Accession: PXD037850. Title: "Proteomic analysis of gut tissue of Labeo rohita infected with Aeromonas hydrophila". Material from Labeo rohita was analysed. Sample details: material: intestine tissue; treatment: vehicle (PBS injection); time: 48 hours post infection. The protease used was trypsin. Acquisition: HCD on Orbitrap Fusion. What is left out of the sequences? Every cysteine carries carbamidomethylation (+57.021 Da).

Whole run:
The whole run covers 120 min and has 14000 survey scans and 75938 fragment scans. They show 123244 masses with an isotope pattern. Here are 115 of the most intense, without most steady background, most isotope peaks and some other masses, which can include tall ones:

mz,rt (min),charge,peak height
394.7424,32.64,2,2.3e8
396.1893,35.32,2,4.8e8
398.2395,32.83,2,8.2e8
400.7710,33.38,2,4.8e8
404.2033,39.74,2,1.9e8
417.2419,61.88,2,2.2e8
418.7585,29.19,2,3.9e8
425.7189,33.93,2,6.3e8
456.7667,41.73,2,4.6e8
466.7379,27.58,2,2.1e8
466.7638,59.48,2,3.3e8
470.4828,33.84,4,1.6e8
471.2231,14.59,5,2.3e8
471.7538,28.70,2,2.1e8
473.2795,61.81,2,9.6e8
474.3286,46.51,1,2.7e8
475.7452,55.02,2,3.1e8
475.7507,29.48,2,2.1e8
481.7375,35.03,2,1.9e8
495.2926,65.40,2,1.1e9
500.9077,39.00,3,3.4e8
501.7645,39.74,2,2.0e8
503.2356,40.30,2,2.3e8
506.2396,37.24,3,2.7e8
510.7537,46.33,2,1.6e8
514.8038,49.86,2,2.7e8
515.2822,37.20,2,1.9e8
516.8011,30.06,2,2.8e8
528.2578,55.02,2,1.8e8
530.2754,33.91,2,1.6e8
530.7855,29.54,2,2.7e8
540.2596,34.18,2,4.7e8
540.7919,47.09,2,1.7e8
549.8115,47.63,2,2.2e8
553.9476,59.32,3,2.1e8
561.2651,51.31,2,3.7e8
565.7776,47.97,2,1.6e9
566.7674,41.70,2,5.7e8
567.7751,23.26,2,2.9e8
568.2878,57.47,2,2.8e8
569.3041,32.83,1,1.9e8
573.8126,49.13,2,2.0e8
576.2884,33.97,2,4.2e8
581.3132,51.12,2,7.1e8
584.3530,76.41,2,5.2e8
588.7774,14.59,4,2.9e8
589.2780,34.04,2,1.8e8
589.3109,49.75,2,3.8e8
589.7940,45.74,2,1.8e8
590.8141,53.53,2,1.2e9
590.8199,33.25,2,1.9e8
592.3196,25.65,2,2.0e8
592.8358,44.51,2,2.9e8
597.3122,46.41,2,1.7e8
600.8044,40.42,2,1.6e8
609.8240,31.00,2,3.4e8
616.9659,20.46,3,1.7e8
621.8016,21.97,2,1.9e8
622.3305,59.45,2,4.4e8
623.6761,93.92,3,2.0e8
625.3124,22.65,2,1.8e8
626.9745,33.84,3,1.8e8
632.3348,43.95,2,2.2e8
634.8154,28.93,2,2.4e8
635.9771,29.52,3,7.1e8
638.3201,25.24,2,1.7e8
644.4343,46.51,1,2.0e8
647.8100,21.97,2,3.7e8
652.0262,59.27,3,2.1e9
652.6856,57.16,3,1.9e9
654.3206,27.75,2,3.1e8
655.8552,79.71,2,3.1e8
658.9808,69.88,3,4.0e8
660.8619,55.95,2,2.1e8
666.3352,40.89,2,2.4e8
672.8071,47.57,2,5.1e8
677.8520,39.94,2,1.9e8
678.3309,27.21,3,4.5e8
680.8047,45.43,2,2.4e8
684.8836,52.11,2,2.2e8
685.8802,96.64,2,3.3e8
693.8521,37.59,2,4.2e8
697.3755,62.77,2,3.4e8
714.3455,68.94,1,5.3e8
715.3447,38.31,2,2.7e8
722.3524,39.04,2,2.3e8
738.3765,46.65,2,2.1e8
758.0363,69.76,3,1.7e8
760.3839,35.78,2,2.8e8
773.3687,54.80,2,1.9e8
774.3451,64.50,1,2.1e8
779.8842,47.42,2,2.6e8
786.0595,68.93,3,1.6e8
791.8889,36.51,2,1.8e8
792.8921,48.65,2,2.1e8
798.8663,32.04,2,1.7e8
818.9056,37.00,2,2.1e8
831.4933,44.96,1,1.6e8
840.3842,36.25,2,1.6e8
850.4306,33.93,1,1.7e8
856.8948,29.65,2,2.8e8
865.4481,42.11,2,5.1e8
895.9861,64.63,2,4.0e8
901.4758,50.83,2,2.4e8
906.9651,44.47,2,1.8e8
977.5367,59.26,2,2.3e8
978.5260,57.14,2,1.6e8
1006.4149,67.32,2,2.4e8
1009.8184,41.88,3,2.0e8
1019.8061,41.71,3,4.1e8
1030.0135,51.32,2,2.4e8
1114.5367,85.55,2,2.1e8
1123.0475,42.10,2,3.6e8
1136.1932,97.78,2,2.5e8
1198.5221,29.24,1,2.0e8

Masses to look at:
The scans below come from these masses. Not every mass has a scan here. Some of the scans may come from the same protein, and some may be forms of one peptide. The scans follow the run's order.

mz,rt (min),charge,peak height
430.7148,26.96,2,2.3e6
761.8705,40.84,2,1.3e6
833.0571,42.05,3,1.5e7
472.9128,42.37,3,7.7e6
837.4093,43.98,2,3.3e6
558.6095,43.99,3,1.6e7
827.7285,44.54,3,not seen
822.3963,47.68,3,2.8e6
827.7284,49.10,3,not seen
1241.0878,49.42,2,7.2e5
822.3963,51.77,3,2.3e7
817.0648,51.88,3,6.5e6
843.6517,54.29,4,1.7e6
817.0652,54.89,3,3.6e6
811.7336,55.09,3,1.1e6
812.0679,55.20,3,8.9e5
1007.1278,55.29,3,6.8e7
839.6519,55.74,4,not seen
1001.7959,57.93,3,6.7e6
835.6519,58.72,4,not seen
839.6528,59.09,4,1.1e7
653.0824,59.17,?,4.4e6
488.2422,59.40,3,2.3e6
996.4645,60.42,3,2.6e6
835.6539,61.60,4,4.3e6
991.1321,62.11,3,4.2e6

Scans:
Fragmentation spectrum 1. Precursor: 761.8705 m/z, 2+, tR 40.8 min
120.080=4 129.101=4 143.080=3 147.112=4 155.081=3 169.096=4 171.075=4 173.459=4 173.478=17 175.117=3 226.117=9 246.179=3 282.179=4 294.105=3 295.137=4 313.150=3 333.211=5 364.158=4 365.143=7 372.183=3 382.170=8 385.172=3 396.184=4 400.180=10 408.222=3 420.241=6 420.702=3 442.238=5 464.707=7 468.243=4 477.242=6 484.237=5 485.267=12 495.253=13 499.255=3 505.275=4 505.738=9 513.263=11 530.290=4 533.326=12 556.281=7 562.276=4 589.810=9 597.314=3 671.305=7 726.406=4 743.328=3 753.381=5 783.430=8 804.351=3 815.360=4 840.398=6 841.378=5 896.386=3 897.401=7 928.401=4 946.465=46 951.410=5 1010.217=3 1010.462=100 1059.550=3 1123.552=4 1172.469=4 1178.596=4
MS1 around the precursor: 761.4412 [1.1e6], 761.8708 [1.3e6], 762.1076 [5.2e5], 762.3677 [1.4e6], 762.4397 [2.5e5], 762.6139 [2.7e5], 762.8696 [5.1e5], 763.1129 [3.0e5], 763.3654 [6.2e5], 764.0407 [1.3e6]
Top hit: SSGPALP[Oxidation]GPP[Oxidation]GPM[Oxidation]GPR [20%] or SSGPALP[Oxidation]GPP[Oxidation]GPMGP[Oxidation]R [5%] or SSGPALP[Oxidation]GPP[Oxidation]GP[Oxidation]MGPR [5%]
Localization is not certain.
Ion assignments (best match):
175.117 y1
840.398 y8
420.702 y8++
1010.462 y10
505.738 y10++
1123.552 y11
562.276 y11++
400.180 b5
513.263 b6
946.465 y10-CH4SO
1059.550 y11-CH4SO
382.170 b5-H2O
495.253 b6-H2O
372.183 a5
485.267 a6
226.117 int(GPA)
282.179 int(PAL)
313.150 int(SGPA)

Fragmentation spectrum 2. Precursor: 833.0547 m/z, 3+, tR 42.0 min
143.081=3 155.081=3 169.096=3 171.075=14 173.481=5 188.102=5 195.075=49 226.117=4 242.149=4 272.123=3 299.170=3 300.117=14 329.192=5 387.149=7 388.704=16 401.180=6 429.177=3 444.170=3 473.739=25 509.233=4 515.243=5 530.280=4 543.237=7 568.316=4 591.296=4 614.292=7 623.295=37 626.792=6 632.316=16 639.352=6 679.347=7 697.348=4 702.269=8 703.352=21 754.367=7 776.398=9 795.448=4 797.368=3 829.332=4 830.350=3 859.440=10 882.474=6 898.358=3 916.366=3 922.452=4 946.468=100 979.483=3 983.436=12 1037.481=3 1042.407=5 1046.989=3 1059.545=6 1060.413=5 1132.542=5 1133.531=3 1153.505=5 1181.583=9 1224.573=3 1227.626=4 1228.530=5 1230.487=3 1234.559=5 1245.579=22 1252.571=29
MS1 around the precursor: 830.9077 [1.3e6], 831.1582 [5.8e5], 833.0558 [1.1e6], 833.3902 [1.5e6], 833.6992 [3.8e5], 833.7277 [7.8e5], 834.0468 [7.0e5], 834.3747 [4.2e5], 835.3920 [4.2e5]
Top hit: GDTGP[Oxidation]AGPKGEP[Oxidation]GVP[Oxidation]GESGVAGVM[Oxidation]GPR [30%] or GDTGPAGP[Oxidation]KGEP[Oxidation]GVP[Oxidation]GESGVAGVM[Oxidation]GPR [5%]
Localization is not certain.
Ion assignments (best match):
329.192 y3
632.316 y6
703.352 y7
859.440 y9
946.468 y10
473.739 y10++
1132.542 y12
1245.579 y13
623.295 y13++
444.170 b5
797.368 b9
983.436 b11
1153.505 b13
1252.571 b14
626.792 b14++
568.316 y6-CH4SO
639.352 y7-CH4SO
882.474 y10-CH4SO
1181.583 y13-CH4SO
591.296 y13-CH4SO++
614.292 y13-H2O++
1234.559 b14-H2O
1224.573 a14
143.081 int(GP[Oxidation]-CO)
155.081 int(GP)
171.075 int(GP[Oxidation])
226.117 int(AGP)
272.123 int(TGP[Oxidation])
300.117 int(GEP[Oxidation])
387.149 int(DTGP[Oxidation])
401.180 int(VM[Oxidation]GP)
543.237 int(P[Oxidation]GESGV)

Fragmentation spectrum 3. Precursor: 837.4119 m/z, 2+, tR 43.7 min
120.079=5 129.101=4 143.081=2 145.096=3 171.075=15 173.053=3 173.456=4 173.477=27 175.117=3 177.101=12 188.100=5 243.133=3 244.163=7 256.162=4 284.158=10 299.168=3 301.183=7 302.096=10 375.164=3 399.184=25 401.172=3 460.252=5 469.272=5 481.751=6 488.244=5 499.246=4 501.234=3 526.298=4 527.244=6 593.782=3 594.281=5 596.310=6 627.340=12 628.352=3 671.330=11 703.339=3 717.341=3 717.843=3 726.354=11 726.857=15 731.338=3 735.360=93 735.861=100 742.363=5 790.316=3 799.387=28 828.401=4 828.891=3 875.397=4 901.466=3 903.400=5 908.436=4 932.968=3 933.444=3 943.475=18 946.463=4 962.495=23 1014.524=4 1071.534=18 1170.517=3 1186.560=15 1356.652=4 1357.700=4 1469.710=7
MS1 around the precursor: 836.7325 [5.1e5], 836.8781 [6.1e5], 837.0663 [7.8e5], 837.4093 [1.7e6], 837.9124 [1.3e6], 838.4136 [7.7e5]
Top hit: no confident match

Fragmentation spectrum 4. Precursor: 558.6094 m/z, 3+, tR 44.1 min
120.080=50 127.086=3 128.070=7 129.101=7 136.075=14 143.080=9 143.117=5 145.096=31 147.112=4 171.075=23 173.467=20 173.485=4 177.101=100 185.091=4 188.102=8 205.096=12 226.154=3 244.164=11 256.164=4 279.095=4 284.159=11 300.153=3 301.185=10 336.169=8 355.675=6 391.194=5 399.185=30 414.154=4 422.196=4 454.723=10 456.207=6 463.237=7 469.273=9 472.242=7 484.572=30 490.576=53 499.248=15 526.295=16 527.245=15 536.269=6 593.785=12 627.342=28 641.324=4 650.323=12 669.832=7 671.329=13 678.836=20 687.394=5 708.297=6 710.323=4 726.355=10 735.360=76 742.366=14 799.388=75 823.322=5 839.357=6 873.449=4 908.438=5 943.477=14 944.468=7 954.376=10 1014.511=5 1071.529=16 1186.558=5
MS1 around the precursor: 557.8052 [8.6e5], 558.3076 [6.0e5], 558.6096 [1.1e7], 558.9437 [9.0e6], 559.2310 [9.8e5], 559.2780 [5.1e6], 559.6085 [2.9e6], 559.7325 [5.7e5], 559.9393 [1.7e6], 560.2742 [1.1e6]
Top hit: no peptide assigned

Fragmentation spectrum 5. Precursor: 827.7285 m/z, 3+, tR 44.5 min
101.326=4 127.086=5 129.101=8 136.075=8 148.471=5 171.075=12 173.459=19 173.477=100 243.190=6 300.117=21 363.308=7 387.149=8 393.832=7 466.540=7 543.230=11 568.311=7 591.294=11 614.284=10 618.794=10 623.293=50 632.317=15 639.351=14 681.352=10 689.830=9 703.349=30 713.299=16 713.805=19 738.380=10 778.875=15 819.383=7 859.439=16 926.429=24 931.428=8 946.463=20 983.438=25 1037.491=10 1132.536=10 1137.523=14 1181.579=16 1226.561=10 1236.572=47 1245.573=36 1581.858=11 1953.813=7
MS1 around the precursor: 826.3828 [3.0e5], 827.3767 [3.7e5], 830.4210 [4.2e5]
Top hit: GDTGPAGP[Oxidation]KGEPGVP[Oxidation]GESGVAGVM[Oxidation]GPR [15%] or GDTGP[Oxidation]AGPKGEPGVP[Oxidation]GESGVAGVM[Oxidation]GPR [10%]
Localization is not certain.
Ion assignments (best match):
632.317 y6
703.349 y7
859.439 y9
946.463 y10
1132.536 y12
1245.573 y13
623.293 y13++
983.438 b11
1137.523 b13
1236.572 b14
618.794 b14++
639.351 y7-CH4SO
1181.579 y13-CH4SO
591.294 y13-CH4SO++
614.284 y13-H2O++
300.117 int(P[Oxidation]GE)
387.149 int(P[Oxidation]GES)

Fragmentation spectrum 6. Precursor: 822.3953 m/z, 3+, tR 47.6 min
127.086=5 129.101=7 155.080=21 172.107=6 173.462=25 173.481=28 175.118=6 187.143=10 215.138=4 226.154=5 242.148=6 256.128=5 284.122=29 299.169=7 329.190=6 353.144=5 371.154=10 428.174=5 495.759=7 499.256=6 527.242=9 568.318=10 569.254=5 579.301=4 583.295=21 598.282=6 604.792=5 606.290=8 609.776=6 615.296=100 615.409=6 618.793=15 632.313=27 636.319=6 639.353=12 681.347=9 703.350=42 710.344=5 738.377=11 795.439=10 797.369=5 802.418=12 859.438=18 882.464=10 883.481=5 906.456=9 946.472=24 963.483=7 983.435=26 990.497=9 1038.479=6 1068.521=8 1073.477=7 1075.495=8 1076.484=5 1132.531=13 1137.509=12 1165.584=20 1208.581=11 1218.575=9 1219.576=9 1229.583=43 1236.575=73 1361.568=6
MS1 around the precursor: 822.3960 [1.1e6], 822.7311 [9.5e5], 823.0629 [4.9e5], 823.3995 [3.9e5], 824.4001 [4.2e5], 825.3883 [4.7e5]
Top hit: GDTGPAGP[Oxidation]KGEPGVPGESGVAGVM[Oxidation]GPR [50%] or GDTGP[Oxidation]AGPKGEPGVPGESGVAGVM[Oxidation]GPR [15%]
Localization is not certain.
Ion assignments (best match):
175.118 y1
329.190 y3
632.313 y6
703.350 y7
802.418 y8
859.438 y9
946.472 y10
1132.531 y12
1229.583 y13
615.296 y13++
428.174 b5
797.369 b9
983.435 b11
1137.509 b13
569.254 b13++
1236.575 b14
618.793 b14++
568.318 y6-CH4SO
639.353 y7-CH4SO
795.439 y9-CH4SO
1165.584 y13-CH4SO
583.295 y13-CH4SO++
606.290 y13-H2O++
1218.575 b14-H2O
1208.581 a14
127.086 int(GP-CO)
155.080 int(GP)
242.148 int(P[Oxidation]K)
256.128 int(TGP)
284.122 int(GEP)
299.169 int(GP[Oxidation]K)
371.154 int(DTGP)
527.242 int(PGESGV)
1219.576 b14-H2O M+1

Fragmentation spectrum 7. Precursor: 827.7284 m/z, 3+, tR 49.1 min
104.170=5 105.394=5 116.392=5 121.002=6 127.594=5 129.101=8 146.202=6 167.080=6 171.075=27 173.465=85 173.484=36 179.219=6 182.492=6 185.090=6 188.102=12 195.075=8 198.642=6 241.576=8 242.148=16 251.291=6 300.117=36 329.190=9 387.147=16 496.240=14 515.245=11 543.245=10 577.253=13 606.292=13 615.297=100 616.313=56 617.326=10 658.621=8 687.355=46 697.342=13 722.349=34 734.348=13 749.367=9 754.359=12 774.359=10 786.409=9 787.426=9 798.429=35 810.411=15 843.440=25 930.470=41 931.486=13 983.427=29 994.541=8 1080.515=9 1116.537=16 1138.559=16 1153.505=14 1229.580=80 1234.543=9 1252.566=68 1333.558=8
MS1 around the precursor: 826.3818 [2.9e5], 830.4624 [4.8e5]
Top hit: GDTGPAGP[Oxidation]KGEP[Oxidation]GVP[Oxidation]GESGVAGVMGPR [20%] or GDTGP[Oxidation]AGPKGEP[Oxidation]GVP[Oxidation]GESGVAGVMGPR [15%]
Localization is not certain.
Ion assignments (best match):
329.190 y3
616.313 y6
687.355 y7
786.409 y8
843.440 y9
930.470 y10
1116.537 y12
1229.580 y13
615.297 y13++
983.427 b11
1153.505 b13
577.253 b13++
1252.566 b14
606.292 y13-H2O++
1234.543 b14-H2O
171.075 int(GP[Oxidation])
242.148 int(P[Oxidation]K)
300.117 int(GEP[Oxidation])
387.147 int(P[Oxidation]GES)

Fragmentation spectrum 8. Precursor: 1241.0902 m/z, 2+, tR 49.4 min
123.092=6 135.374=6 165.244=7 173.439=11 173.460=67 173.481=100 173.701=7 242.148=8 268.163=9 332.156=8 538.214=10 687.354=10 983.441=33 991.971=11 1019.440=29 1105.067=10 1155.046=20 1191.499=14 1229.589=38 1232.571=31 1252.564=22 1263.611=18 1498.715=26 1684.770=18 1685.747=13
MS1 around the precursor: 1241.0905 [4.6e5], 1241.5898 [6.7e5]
Top hit: GDTGPAGP[Oxidation]KGEP[Oxidation]GVP[Oxidation]GESGVAGVMGPR [35%]
Ion assignments:
687.354 y7
1229.589 y13
1498.715 y16
1684.770 y18
991.971 y21++
1155.046 y25++
983.441 b11
1252.564 b14
538.214 b7-H2O
1232.571 p-NH3++

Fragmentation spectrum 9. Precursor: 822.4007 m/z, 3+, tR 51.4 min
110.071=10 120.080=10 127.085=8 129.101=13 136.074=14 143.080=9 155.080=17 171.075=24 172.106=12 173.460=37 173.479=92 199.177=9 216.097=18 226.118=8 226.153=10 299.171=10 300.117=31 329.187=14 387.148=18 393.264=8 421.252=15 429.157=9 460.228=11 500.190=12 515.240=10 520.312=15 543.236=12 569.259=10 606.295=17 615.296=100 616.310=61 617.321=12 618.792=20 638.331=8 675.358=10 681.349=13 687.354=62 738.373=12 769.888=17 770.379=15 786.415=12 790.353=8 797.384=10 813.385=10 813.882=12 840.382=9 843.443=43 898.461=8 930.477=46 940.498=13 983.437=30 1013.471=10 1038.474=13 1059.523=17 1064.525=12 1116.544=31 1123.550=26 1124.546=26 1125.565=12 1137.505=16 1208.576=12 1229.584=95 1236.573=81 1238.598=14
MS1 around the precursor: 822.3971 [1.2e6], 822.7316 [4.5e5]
Top hit: GDTGP[Oxidation]AGPKGEPGVP[Oxidation]GESGVAGVMGPR [15%] or GDTGPAGP[Oxidation]KGEPGVP[Oxidation]GESGVAGVMGPR [15%]
Localization is not certain.
Ion assignments (best match):
329.187 y3
460.228 y4
616.310 y6
687.354 y7
786.415 y8
843.443 y9
930.477 y10
1059.523 y11
1116.544 y12
1229.584 y13
615.296 y13++
797.384 b9
983.437 b11
1137.505 b13
569.259 b13++
1236.573 b14
618.792 b14++
840.382 b19++
606.295 y13-H2O++
1208.576 a14
127.085 int(GP-CO)
143.080 int(GP[Oxidation]-CO)
155.080 int(GP)
171.075 int(GP[Oxidation])
226.118 int(AGP)
226.153 int(PK)
300.117 int(P[Oxidation]GE)
387.148 int(DTGP[Oxidation])
543.236 int(P[Oxidation]GESGV)

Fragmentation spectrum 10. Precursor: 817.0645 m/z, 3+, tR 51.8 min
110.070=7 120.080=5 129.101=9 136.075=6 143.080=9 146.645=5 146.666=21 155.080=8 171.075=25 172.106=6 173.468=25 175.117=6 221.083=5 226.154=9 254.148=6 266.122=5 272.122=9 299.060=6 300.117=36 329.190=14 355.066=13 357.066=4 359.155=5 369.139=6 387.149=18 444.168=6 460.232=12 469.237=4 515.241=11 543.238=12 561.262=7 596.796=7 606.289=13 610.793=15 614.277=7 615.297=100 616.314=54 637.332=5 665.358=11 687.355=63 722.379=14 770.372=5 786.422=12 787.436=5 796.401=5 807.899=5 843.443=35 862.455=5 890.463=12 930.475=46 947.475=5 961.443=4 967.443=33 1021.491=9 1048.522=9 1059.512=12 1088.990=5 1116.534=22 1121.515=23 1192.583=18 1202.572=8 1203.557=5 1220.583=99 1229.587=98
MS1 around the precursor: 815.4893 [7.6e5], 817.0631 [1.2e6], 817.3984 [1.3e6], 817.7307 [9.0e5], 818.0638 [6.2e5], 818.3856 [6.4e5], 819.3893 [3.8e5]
Top hit: GDTGPAGPKGEPGVP[Oxidation]GESGVAGVMGPR [99%]
Ion assignments:
175.117 y1
329.190 y3
460.232 y4
616.314 y6
687.355 y7
786.422 y8
843.443 y9
930.475 y10
1059.512 y11
1116.534 y12
1229.587 y13
615.297 y13++
947.475 y20++
967.443 b11
1121.515 b13
561.262 b13++
1220.583 b14
610.793 b14++
606.289 y13-H2O++
1202.572 b14-H2O
1203.557 b14-NH3
1192.583 a14
143.080 int(P[Oxidation]G-CO)
155.080 int(GP)
171.075 int(P[Oxidation]G)
226.154 int(PK)
254.148 int(PGV)
300.117 int(P[Oxidation]GE)
387.149 int(P[Oxidation]GES)
444.168 int(P[Oxidation]GESG)
543.238 int(P[Oxidation]GESGV)

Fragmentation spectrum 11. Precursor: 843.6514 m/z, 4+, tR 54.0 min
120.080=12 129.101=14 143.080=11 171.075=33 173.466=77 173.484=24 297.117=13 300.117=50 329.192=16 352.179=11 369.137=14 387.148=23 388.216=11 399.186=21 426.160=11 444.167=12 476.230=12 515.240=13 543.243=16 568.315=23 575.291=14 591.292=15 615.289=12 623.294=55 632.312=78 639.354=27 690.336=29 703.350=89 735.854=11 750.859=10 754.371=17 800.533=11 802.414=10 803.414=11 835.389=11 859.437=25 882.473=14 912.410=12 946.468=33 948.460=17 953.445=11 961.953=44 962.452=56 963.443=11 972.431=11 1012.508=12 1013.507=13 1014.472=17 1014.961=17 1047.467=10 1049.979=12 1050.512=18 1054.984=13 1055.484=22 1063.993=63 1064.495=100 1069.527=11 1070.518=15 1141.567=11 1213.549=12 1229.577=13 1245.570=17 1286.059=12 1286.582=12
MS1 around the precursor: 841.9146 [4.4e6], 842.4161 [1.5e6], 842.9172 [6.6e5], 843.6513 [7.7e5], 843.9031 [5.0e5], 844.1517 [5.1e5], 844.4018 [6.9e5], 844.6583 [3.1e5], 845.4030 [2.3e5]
Top hit: GFP[Oxidation]GLDGAKGDTGP[Oxidation]AGP[Oxidation]KGEP[Oxidation]GVP[Oxidation]GESGVAGVM[Oxidation]GPR [25%]
Ion assignments:
329.192 y3
476.230 y4
575.291 y5
632.312 y6
703.350 y7
352.179 y7++
802.414 y8
946.468 y10
1245.570 y13
623.294 y13++
1014.472 b22++
1063.993 b23++
1213.549 b26++
568.315 y6-CH4SO
615.289 y6-NH3
639.354 y7-CH4SO
882.473 y10-CH4SO
591.292 y13-CH4SO++
962.452 y20-H2O++
1054.984 b23-H2O++
1055.484 b23-NH3++
300.117 int(GEP[Oxidation])
387.148 int(DTGP[Oxidation])
399.186 int(P[Oxidation]GLD)
444.167 int(P[Oxidation]GESG)
120.080 immonium F
1064.495 b23++ M+1

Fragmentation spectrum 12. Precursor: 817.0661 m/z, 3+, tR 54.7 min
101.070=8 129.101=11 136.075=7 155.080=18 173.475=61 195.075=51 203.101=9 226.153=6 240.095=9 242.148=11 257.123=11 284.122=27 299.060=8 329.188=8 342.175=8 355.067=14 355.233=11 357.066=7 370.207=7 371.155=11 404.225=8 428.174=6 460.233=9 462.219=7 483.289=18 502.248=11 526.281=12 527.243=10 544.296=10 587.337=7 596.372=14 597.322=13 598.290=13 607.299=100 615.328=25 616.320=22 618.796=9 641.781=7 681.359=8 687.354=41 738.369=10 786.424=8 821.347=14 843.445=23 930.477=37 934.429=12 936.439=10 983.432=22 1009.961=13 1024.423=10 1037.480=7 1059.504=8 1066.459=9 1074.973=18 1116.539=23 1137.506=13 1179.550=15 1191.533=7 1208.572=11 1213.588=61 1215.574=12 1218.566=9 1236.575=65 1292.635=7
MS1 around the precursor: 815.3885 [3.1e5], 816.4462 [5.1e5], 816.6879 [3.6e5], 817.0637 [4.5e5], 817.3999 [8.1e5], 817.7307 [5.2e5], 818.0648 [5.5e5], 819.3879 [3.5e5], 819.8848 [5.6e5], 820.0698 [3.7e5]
Top hit: GDTGPAGP[Oxidation]KGEPGVPGESGVAGVMGPR [25%] or GDTGPAGPKGEP[Oxidation]GVPGESGVAGVMGPR [5%] or GDTGP[Oxidation]AGPKGEPGVPGESGVAGVMGPR [5%]
Localization is not certain.
Ion assignments (best match):
329.188 y3
460.233 y4
616.320 y6
687.354 y7
786.424 y8
843.445 y9
930.477 y10
1116.539 y12
1213.588 y13
607.299 y13++
428.174 b5
983.432 b11
1137.506 b13
1236.575 b14
618.796 b14++
598.290 y13-H2O++
1218.566 b14-H2O
155.080 int(GP)
242.148 int(P[Oxidation]K)
284.122 int(GEP)
370.207 int(AGP[Oxidation]K)
371.155 int(DTGP)
527.243 int(PGESGV)

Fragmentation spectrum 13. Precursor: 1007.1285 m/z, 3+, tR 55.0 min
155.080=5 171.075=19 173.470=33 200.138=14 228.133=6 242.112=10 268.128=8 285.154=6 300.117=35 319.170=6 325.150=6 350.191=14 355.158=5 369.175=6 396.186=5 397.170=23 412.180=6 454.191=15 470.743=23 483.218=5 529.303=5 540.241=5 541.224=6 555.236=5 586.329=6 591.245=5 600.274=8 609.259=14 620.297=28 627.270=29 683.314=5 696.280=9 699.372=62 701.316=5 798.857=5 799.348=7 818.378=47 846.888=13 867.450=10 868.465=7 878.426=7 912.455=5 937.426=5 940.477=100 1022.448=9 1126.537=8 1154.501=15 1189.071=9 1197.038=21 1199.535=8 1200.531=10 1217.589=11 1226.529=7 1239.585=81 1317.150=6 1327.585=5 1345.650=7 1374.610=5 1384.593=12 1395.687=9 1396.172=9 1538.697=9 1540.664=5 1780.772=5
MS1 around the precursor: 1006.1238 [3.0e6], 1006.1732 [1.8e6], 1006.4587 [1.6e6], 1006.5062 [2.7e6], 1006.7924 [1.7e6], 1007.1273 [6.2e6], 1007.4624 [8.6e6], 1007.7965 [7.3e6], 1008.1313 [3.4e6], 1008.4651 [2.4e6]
Top hit: GSAGPP[Oxidation]GSP[Oxidation]GPQGFTGPP[Oxidation]GEP[Oxidation]GEP[Oxidation]GAP[Oxidation]GPLGSR [35%]
Ion assignments:
319.170 y3
529.303 y5
586.329 y6
699.372 y7
350.191 y7++
940.477 y10
470.743 y10++
1126.537 y12
1239.585 y13
620.297 y13++
1538.697 y16
818.378 y17++
846.888 y18++
1197.038 y25++
483.218 b6
540.241 b7
627.270 b8
1022.448 b12
1226.529 b14
1327.585 b15
1384.593 b16
1780.772 b20
285.154 y6-NH3++
609.259 b8-H2O
155.080 int(GP)
171.075 int(P[Oxidation]G)
242.112 int(P[Oxidation]GA)
268.128 int(GPP[Oxidation])
300.117 int(P[Oxidation]GE)
325.150 int(GPP[Oxidation]G)
355.158 int(PP[Oxidation]GS)
369.175 int(TGPP[Oxidation])
396.186 int(P[Oxidation]GPQ)
397.170 int(PP[Oxidation]GE)
412.180 int(P[Oxidation]GAP[Oxidation]G)
541.224 int(P[Oxidation]GEP[Oxidation]GA)
600.274 int(P[Oxidation]GPQGF)

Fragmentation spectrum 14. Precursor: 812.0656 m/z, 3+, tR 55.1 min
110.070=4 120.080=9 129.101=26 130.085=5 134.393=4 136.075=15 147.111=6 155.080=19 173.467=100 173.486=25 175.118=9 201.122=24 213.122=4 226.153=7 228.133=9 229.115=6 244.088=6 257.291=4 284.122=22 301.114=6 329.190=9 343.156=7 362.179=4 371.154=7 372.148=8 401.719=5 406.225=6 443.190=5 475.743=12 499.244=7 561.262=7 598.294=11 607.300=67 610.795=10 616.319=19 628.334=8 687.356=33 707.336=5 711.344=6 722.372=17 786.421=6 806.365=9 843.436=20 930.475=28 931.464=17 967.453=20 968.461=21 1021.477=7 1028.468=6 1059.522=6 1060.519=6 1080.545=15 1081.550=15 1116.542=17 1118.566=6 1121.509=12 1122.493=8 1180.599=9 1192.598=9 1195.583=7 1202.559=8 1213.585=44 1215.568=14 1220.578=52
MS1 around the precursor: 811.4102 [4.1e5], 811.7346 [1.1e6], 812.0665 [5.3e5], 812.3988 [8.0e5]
Top hit: GDTGPAGPKGEPGVPGESGVAGVMGPR with an M+1 precursor [99%]
Ion assignments:
175.118 y1
329.190 y3
616.319 y6
687.356 y7
786.421 y8
843.436 y9
930.475 y10
1059.522 y11
1116.542 y12
1213.585 y13
607.300 y13++
1080.545 y24++
967.453 b11
1121.509 b13
561.262 b13++
1220.578 b14
610.795 b14++
1195.583 y13-H2O
598.294 y13-H2O++
1202.559 b14-H2O
155.080 int(GP)
226.153 int(PK)
228.133 int(GVA)
284.122 int(GEP)
371.154 int(DTGP)
968.461 b11 M+1
1060.519 y11 M+1

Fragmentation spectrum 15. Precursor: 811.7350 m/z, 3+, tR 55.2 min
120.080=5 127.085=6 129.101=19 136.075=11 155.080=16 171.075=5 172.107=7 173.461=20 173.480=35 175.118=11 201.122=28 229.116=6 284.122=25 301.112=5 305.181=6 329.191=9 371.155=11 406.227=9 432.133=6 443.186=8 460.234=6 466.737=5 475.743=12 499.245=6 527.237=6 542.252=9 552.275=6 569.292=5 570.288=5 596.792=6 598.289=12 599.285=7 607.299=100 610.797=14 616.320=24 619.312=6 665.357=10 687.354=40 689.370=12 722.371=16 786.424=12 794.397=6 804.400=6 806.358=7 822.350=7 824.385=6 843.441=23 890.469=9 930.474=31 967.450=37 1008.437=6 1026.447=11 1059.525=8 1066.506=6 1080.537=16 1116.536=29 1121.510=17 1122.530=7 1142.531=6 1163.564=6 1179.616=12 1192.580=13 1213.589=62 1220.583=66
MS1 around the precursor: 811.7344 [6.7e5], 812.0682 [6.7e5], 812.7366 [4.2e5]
Compared with scan 10, this peptide measures about 15.99 Da lighter. Recurring here: that scan's y4, y6, y7, y8, y9, y10, y11 and y12. Shifted by that mass, divided by the ion's charge: that scan's y13 to 1213.589, y13++ to 607.299.
Top hit: GDTGPAGPKGEPGVPGESGVAGVMGPR [99%]
Ion assignments:
175.118 y1
329.191 y3
460.234 y4
616.320 y6
687.354 y7
786.424 y8
843.441 y9
930.474 y10
1059.525 y11
1116.536 y12
1213.589 y13
607.299 y13++
1080.537 y24++
967.450 b11
1121.510 b13
1220.583 b14
610.797 b14++
824.385 b19++
599.285 y6-NH3
598.289 y13-H2O++
1192.580 a14
127.085 int(GP-CO)
155.080 int(GP)
284.122 int(GEP)
371.155 int(DTGP)

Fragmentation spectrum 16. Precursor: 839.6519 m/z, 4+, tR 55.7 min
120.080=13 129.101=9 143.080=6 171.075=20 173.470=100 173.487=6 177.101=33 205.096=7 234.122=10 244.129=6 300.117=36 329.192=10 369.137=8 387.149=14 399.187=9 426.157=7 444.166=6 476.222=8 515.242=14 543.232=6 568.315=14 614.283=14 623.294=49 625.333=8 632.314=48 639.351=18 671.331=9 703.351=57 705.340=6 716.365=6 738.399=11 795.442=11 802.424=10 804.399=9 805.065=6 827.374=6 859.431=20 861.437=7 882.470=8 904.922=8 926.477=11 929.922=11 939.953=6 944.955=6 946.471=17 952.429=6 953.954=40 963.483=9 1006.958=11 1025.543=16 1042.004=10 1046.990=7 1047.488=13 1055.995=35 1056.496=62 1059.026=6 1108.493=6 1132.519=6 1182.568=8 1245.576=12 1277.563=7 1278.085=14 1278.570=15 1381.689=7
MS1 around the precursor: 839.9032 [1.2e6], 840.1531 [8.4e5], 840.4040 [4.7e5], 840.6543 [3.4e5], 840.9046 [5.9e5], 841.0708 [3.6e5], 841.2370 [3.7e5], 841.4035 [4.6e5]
Top hit: GFP[Oxidation]GLDGAKGDTGP[Oxidation]AGPKGEP[Oxidation]GVP[Oxidation]GESGVAGVM[Oxidation]GPR [20%] or GFP[Oxidation]GLDGAKGDTGPAGP[Oxidation]KGEP[Oxidation]GVP[Oxidation]GESGVAGVM[Oxidation]GPR [15%]
Localization is not certain.
Ion assignments (best match):
329.192 y3
476.222 y4
632.314 y6
703.351 y7
802.424 y8
946.471 y10
1245.576 y13
623.294 y13++
963.483 y20++
205.096 b2
859.431 b9
1132.519 b12
1055.995 b23++
1277.563 b28++
568.315 y6-CH4SO
639.351 y7-CH4SO
795.442 y9-CH4SO
882.470 y10-CH4SO
614.283 y13-H2O++
1046.990 b23-H2O++
1047.488 b23-NH3++
177.101 a2
244.129 int(SGV)
300.117 int(GEP[Oxidation])
387.149 int(DTGP[Oxidation])
399.187 int(P[Oxidation]GLD)
444.166 int(P[Oxidation]GESG)
120.080 immonium F
1056.496 b23++ M+1

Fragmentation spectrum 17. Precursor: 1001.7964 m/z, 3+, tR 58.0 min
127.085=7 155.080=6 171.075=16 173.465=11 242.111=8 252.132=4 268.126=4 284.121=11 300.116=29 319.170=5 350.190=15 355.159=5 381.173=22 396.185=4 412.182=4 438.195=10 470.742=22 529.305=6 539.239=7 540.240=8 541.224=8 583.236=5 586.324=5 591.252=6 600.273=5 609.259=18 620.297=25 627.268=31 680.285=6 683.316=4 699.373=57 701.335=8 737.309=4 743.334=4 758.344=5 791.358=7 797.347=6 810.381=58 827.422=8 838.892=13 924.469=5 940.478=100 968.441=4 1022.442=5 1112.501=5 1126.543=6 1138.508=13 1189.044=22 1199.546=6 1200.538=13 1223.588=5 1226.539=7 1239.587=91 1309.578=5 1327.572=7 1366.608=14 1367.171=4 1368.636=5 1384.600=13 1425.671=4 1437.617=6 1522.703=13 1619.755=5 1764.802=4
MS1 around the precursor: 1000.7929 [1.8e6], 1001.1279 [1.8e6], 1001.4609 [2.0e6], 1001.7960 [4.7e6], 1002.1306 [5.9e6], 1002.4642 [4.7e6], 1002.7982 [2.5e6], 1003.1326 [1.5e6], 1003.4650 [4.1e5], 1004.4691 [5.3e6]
Top hit: GSAGPP[Oxidation]GSP[Oxidation]GPQGFTGPPGEP[Oxidation]GEP[Oxidation]GAP[Oxidation]GPLGSR [65%]
Ion assignments:
319.170 y3
529.305 y5
586.324 y6
699.373 y7
350.190 y7++
827.422 y9
940.478 y10
470.742 y10++
1126.543 y12
1239.587 y13
620.297 y13++
1368.636 y14
1522.703 y16
1619.755 y17
810.381 y17++
838.892 y18++
1189.044 y25++
540.240 b7
627.268 b8
1022.442 b12
1226.539 b14
1327.572 b15
1384.600 b16
609.259 b8-H2O
1309.578 b15-H2O
127.085 int(GP-CO)
155.080 int(GP)
171.075 int(P[Oxidation]G)
242.111 int(P[Oxidation]GA)
252.132 int(GPP)
268.126 int(GPP[Oxidation])
284.121 int(PGE)
300.116 int(GEP[Oxidation])
355.159 int(PP[Oxidation]GS)
381.173 int(PPGE)
396.185 int(P[Oxidation]GPQ)
412.182 int(P[Oxidation]GAP[Oxidation]G)
541.224 int(P[Oxidation]GEP[Oxidation]GA)
583.236 int(PGEP[Oxidation]GE)
600.273 int(P[Oxidation]GPQGF)

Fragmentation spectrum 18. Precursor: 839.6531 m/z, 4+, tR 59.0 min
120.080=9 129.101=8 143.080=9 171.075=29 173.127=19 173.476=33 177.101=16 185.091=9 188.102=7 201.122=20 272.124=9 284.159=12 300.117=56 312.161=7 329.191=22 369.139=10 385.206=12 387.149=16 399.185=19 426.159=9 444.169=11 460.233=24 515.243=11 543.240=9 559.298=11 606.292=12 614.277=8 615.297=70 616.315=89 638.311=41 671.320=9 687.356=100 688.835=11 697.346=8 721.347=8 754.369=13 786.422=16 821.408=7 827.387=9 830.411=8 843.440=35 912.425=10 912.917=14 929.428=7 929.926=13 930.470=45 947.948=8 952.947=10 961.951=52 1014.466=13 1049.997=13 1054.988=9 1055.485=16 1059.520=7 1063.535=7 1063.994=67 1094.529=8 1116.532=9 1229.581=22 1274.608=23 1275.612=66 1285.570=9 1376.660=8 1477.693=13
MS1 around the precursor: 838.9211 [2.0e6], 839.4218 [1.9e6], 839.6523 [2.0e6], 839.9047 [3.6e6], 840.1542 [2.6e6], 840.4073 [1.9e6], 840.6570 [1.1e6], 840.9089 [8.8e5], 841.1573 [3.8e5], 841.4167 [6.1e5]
Top hit: GFP[Oxidation]GLDGAKGDTGP[Oxidation]AGP[Oxidation]KGEP[Oxidation]GVP[Oxidation]GESGVAGVMGPR [30%]
Ion assignments:
329.191 y3
460.233 y4
559.298 y5
616.315 y6
687.356 y7
786.422 y8
843.440 y9
930.470 y10
1059.520 y11
1116.532 y12
1229.581 y13
615.297 y13++
929.428 b20++
1014.466 b22++
1063.994 b23++
1285.570 b28++
312.161 y3-NH3
385.206 y8-NH3++
606.292 y13-H2O++
827.387 b18-H2O++
1054.988 b23-H2O++
1055.485 b23-NH3++
177.101 a2
143.080 int(P[Oxidation]G-CO)
171.075 int(P[Oxidation]G)
185.091 int(P[Oxidation]A)
272.124 int(TGP[Oxidation])
284.159 int(P[Oxidation]GL)
300.117 int(GEP[Oxidation])
387.149 int(DTGP[Oxidation])
399.185 int(P[Oxidation]GLD)
444.169 int(P[Oxidation]GESG)
543.240 int(P[Oxidation]GESGV)
120.080 immonium F
929.926 b20++ M+1

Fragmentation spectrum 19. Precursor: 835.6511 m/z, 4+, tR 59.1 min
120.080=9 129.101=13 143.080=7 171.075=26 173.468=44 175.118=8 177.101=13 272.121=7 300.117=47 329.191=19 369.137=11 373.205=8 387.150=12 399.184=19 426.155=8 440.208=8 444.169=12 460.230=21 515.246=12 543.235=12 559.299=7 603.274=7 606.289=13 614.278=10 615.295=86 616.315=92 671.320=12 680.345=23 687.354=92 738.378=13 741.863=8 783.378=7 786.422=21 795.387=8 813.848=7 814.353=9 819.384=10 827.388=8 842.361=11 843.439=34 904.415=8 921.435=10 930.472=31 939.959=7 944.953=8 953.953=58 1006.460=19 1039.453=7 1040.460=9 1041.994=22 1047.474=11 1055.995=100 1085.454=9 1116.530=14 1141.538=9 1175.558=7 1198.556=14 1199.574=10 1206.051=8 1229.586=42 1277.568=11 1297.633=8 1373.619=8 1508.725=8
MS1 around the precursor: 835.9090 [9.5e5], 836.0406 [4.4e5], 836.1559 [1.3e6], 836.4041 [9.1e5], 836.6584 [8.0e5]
Top hit: GFP[Oxidation]GLDGAKGDTGP[Oxidation]AGPKGEP[Oxidation]GVP[Oxidation]GESGVAGVMGPR [30%] or GFP[Oxidation]GLDGAKGDTGPAGP[Oxidation]KGEP[Oxidation]GVP[Oxidation]GESGVAGVMGPR [10%]
Localization is not certain.
Ion assignments (best match):
175.118 y1
329.191 y3
460.230 y4
559.299 y5
616.315 y6
687.354 y7
786.422 y8
843.439 y9
930.472 y10
1116.530 y12
1229.586 y13
615.295 y13++
603.274 b6
1373.619 b15
921.435 b20++
1006.460 b22++
671.320 b22+++
1055.995 b23++
1277.568 b28++
606.289 y13-H2O++
819.384 b18-H2O++
1047.474 b23-NH3++
177.101 a2
143.080 int(P[Oxidation]G-CO)
171.075 int(P[Oxidation]G)
272.121 int(TGP[Oxidation])
300.117 int(GEP[Oxidation])
387.150 int(DTGP[Oxidation])
399.184 int(P[Oxidation]GLD)
440.208 int(P[Oxidation]GVP[Oxidation]G)
444.169 int(P[Oxidation]GESG)
543.235 int(P[Oxidation]GESGV)
120.080 immonium F

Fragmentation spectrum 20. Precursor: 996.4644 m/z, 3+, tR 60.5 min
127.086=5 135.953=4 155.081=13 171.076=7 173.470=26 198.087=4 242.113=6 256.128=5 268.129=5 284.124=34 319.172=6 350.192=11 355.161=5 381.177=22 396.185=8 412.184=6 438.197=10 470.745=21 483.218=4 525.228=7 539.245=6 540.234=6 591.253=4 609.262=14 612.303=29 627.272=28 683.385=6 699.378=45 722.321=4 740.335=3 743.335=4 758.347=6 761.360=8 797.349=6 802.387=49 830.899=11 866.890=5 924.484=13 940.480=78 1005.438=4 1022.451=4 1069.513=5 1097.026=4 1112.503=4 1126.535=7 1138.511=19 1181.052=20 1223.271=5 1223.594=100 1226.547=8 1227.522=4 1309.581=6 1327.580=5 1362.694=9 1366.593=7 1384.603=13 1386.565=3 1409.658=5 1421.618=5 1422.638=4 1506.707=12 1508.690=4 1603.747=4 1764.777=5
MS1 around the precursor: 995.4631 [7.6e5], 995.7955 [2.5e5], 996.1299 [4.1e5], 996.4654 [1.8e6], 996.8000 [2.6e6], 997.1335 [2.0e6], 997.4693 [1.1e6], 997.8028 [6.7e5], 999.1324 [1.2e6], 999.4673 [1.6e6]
Top hit: GSAGPP[Oxidation]GSP[Oxidation]GPQGFTGPPGEPGEP[Oxidation]GAP[Oxidation]GPLGSR [70%]
Ion assignments:
319.172 y3
699.378 y7
350.192 y7++
940.480 y10
470.745 y10++
1069.513 y11
1126.535 y12
1223.594 y13
612.303 y13++
1409.658 y15
1506.707 y16
1603.747 y17
802.387 y17++
830.899 y18++
1181.052 y25++
483.218 b6
540.234 b7
627.272 b8
797.349 b10
1022.451 b12
1226.547 b14
1327.580 b15
1384.603 b16
1764.777 b20
198.087 b3-H2O
609.262 b8-H2O
1005.438 b12-NH3
1309.581 b15-H2O
1366.593 b16-H2O
127.086 int(GP-CO)
155.081 int(GP)
171.076 int(P[Oxidation]G)
242.113 int(P[Oxidation]GA)
256.128 int(TGP)
268.129 int(GPP[Oxidation])
284.124 int(PGE)
355.161 int(PP[Oxidation]GS)
381.177 int(PPGE)
396.185 int(P[Oxidation]GPQ)
412.184 int(P[Oxidation]GAP[Oxidation]G)
438.197 int(PGEPG)
525.228 int(PP[Oxidation]GSP[Oxidation]G)

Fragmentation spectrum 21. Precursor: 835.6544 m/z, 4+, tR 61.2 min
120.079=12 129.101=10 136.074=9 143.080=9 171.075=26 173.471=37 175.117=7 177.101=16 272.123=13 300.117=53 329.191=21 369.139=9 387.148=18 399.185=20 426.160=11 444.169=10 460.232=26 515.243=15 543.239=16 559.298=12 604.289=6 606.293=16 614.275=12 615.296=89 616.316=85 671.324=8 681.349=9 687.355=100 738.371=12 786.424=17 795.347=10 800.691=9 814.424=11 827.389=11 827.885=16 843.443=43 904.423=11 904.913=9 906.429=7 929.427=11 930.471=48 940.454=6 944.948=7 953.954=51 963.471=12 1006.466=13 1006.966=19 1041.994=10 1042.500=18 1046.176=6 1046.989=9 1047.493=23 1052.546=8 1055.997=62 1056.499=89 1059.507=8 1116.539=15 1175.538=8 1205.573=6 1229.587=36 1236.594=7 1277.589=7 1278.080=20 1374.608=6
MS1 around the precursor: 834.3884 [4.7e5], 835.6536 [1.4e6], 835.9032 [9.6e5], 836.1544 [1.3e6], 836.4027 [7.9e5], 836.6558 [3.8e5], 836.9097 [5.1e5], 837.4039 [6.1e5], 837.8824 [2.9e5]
Top hit: GFP[Oxidation]GLDGAKGDTGPAGP[Oxidation]KGEP[Oxidation]GVP[Oxidation]GESGVAGVMGPR [30%]
Ion assignments:
175.117 y1
329.191 y3
460.232 y4
559.298 y5
616.316 y6
687.355 y7
786.424 y8
843.443 y9
930.471 y10
1059.507 y11
1116.539 y12
1229.587 y13
615.296 y13++
963.471 y20++
1006.466 b22++
1055.997 b23++
1277.589 b28++
1042.500 y11-NH3
606.293 y13-H2O++
1046.989 b23-H2O++
1047.493 b23-NH3++
177.101 a2
143.080 int(P[Oxidation]G-CO)
171.075 int(P[Oxidation]G)
300.117 int(GEP[Oxidation])
387.148 int(P[Oxidation]GES)
399.185 int(P[Oxidation]GLD)
444.169 int(P[Oxidation]GESG)
543.239 int(P[Oxidation]GESGV)
120.079 immonium F
1006.966 b22++ M+1
1056.499 b23++ M+1

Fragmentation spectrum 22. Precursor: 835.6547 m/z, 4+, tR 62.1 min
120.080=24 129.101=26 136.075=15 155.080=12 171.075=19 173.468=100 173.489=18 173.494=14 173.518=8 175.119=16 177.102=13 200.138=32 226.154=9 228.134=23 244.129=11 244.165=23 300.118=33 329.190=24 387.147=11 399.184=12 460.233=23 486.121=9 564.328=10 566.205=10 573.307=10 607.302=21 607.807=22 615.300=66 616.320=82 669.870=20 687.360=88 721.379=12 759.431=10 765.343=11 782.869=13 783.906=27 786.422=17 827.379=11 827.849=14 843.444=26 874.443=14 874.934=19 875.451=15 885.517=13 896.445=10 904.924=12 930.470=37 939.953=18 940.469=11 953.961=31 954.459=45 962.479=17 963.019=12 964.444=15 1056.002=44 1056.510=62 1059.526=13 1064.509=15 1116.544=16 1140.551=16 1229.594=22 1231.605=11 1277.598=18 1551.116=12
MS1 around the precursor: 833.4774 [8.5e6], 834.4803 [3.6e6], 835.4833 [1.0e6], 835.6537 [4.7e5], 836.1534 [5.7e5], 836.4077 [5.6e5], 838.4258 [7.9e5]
Top hit: GFP[Oxidation]GLDGAKGDTGPAGP[Oxidation]KGEP[Oxidation]GVP[Oxidation]GESGVAGVMGPR [20%] or GFP[Oxidation]GLDGAKGDTGP[Oxidation]AGPKGEP[Oxidation]GVP[Oxidation]GESGVAGVMGPR [15%]
Localization is not certain.
Ion assignments (best match):
175.119 y1
329.190 y3
460.233 y4
616.320 y6
687.360 y7
786.422 y8
843.444 y9
930.470 y10
1059.526 y11
1116.544 y12
1229.594 y13
615.300 y13++
1056.002 b23++
1277.598 b28++
954.459 y20-H2O++
177.102 a2
228.134 int(GVA)
244.129 int(SGV)
300.118 int(GEP[Oxidation])
387.147 int(P[Oxidation]GES)
399.184 int(P[Oxidation]GLD)
120.080 immonium F
1056.510 b23++ M+1

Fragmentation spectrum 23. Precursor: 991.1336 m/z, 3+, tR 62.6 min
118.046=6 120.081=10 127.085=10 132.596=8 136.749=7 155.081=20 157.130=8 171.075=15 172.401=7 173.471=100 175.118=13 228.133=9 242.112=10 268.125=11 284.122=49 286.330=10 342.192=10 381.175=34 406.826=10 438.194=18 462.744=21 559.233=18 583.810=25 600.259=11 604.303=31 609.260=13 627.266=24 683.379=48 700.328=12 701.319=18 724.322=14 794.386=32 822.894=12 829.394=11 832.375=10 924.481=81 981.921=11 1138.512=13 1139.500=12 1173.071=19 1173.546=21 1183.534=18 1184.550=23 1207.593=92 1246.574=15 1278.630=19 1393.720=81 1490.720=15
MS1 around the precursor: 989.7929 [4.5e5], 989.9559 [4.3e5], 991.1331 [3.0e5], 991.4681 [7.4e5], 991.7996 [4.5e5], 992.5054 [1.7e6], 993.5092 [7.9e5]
Top hit: GSAGPP[Oxidation]GSP[Oxidation]GPQGFTGPPGEPGEP[Oxidation]GAPGPLGSR [35%]
Ion assignments:
175.118 y1
683.379 y7
342.192 y7++
924.481 y10
462.744 y10++
1207.593 y13
604.303 y13++
1490.720 y16
794.386 y17++
822.894 y18++
627.266 b8
609.260 b8-H2O
242.112 int(P[Oxidation]GA)
268.125 int(GPP[Oxidation])
284.122 int(PGE)
381.175 int(PPGE)
438.194 int(PGEPG)
120.081 immonium F

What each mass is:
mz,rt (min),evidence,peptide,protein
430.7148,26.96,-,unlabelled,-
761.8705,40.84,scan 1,SSGPALP[Oxidation]GPP[Oxidation]GPM[Oxidation]GPR (only a guess),"Collagen alpha-1(I) chain (A0ABQ8M7K3), if the peptide is right"
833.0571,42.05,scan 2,GDTGP[Oxidation]AGPKGEP[Oxidation]GVP[Oxidation]GESGVAGVM[Oxidation]GPR (only a guess),"Collagen alpha-1(I) chain (A0ABQ8M7K3), if the peptide is right"
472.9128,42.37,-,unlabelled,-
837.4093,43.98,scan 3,unlabelled,-
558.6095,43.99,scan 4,unlabelled,-
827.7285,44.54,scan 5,GDTGPAGP[Oxidation]KGEPGVP[Oxidation]GESGVAGVM[Oxidation]GPR (only a guess),"Collagen alpha-1(I) chain (A0ABQ8M7K3), if the peptide is right"
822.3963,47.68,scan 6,GDTGPAGP[Oxidation]KGEPGVPGESGVAGVM[Oxidation]GPR (uncertain),"Collagen alpha-1(I) chain (A0ABQ8M7K3), if the peptide is right"
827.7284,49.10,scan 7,GDTGPAGP[Oxidation]KGEP[Oxidation]GVP[Oxidation]GESGVAGVMGPR (only a guess),"Collagen alpha-1(I) chain (A0ABQ8M7K3), if the peptide is right"
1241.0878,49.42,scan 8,GDTGPAGP[Oxidation]KGEP[Oxidation]GVP[Oxidation]GESGVAGVMGPR (only a guess),"Collagen alpha-1(I) chain (A0ABQ8M7K3), if the peptide is right"
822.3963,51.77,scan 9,GDTGP[Oxidation]AGPKGEPGVP[Oxidation]GESGVAGVMGPR (only a guess),"Collagen alpha-1(I) chain (A0ABQ8M7K3), if the peptide is right"
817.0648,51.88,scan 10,GDTGPAGPKGEPGVP[Oxidation]GESGVAGVMGPR,Collagen alpha-1(I) chain (A0ABQ8M7K3)
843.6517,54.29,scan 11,GFP[Oxidation]GLDGAKGDTGP[Oxidation]AGP[Oxidation]KGEP[Oxidation]GVP[Oxidation]GESGVAGVM[Oxidation]GPR (only a guess),"Collagen alpha-1(I) chain (A0ABQ8M7K3), if the peptide is right"
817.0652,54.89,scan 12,GDTGPAGP[Oxidation]KGEPGVPGESGVAGVMGPR (only a guess),"Collagen alpha-1(I) chain (A0ABQ8M7K3), if the peptide is right"
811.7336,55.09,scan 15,GDTGPAGPKGEPGVPGESGVAGVMGPR,Collagen alpha-1(I) chain (A0ABQ8M7K3)
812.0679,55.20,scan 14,GDTGPAGPKGEPGVPGESGVAGVMGPR with an M+1 precursor,Collagen alpha-1(I) chain (A0ABQ8M7K3)
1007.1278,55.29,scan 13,GSAGPP[Oxidation]GSP[Oxidation]GPQGFTGPP[Oxidation]GEP[Oxidation]GEP[Oxidation]GAP[Oxidation]GPLGSR (only a guess),"Collagen alpha-1(I) chain (A0ABQ8M7K3), if the peptide is right"
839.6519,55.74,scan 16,GFP[Oxidation]GLDGAKGDTGP[Oxidation]AGPKGEP[Oxidation]GVP[Oxidation]GESGVAGVM[Oxidation]GPR (only a guess),"Collagen alpha-1(I) chain (A0ABQ8M7K3), if the peptide is right"
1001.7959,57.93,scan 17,GSAGPP[Oxidation]GSP[Oxidation]GPQGFTGPPGEP[Oxidation]GEP[Oxidation]GAP[Oxidation]GPLGSR (uncertain),"Collagen alpha-1(I) chain (A0ABQ8M7K3), if the peptide is right"
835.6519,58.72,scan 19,GFP[Oxidation]GLDGAKGDTGP[Oxidation]AGPKGEP[Oxidation]GVP[Oxidation]GESGVAGVMGPR (only a guess),"Collagen alpha-1(I) chain (A0ABQ8M7K3), if the peptide is right"
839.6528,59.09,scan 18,GFP[Oxidation]GLDGAKGDTGP[Oxidation]AGP[Oxidation]KGEP[Oxidation]GVP[Oxidation]GESGVAGVMGPR (only a guess),"Collagen alpha-1(I) chain (A0ABQ8M7K3), if the peptide is right"
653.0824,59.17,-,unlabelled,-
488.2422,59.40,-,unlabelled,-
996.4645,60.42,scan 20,GSAGPP[Oxidation]GSP[Oxidation]GPQGFTGPPGEPGEP[Oxidation]GAP[Oxidation]GPLGSR (uncertain),"Collagen alpha-1(I) chain (A0ABQ8M7K3), if the peptide is right"
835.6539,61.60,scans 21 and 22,GFP[Oxidation]GLDGAKGDTGPAGP[Oxidation]KGEP[Oxidation]GVP[Oxidation]GESGVAGVMGPR (only a guess),"Collagen alpha-1(I) chain (A0ABQ8M7K3), if the peptide is right"
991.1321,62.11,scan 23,GSAGPP[Oxidation]GSP[Oxidation]GPQGFTGPPGEPGEP[Oxidation]GAPGPLGSR (only a guess),"Collagen alpha-1(I) chain (A0ABQ8M7K3), if the peptide is right"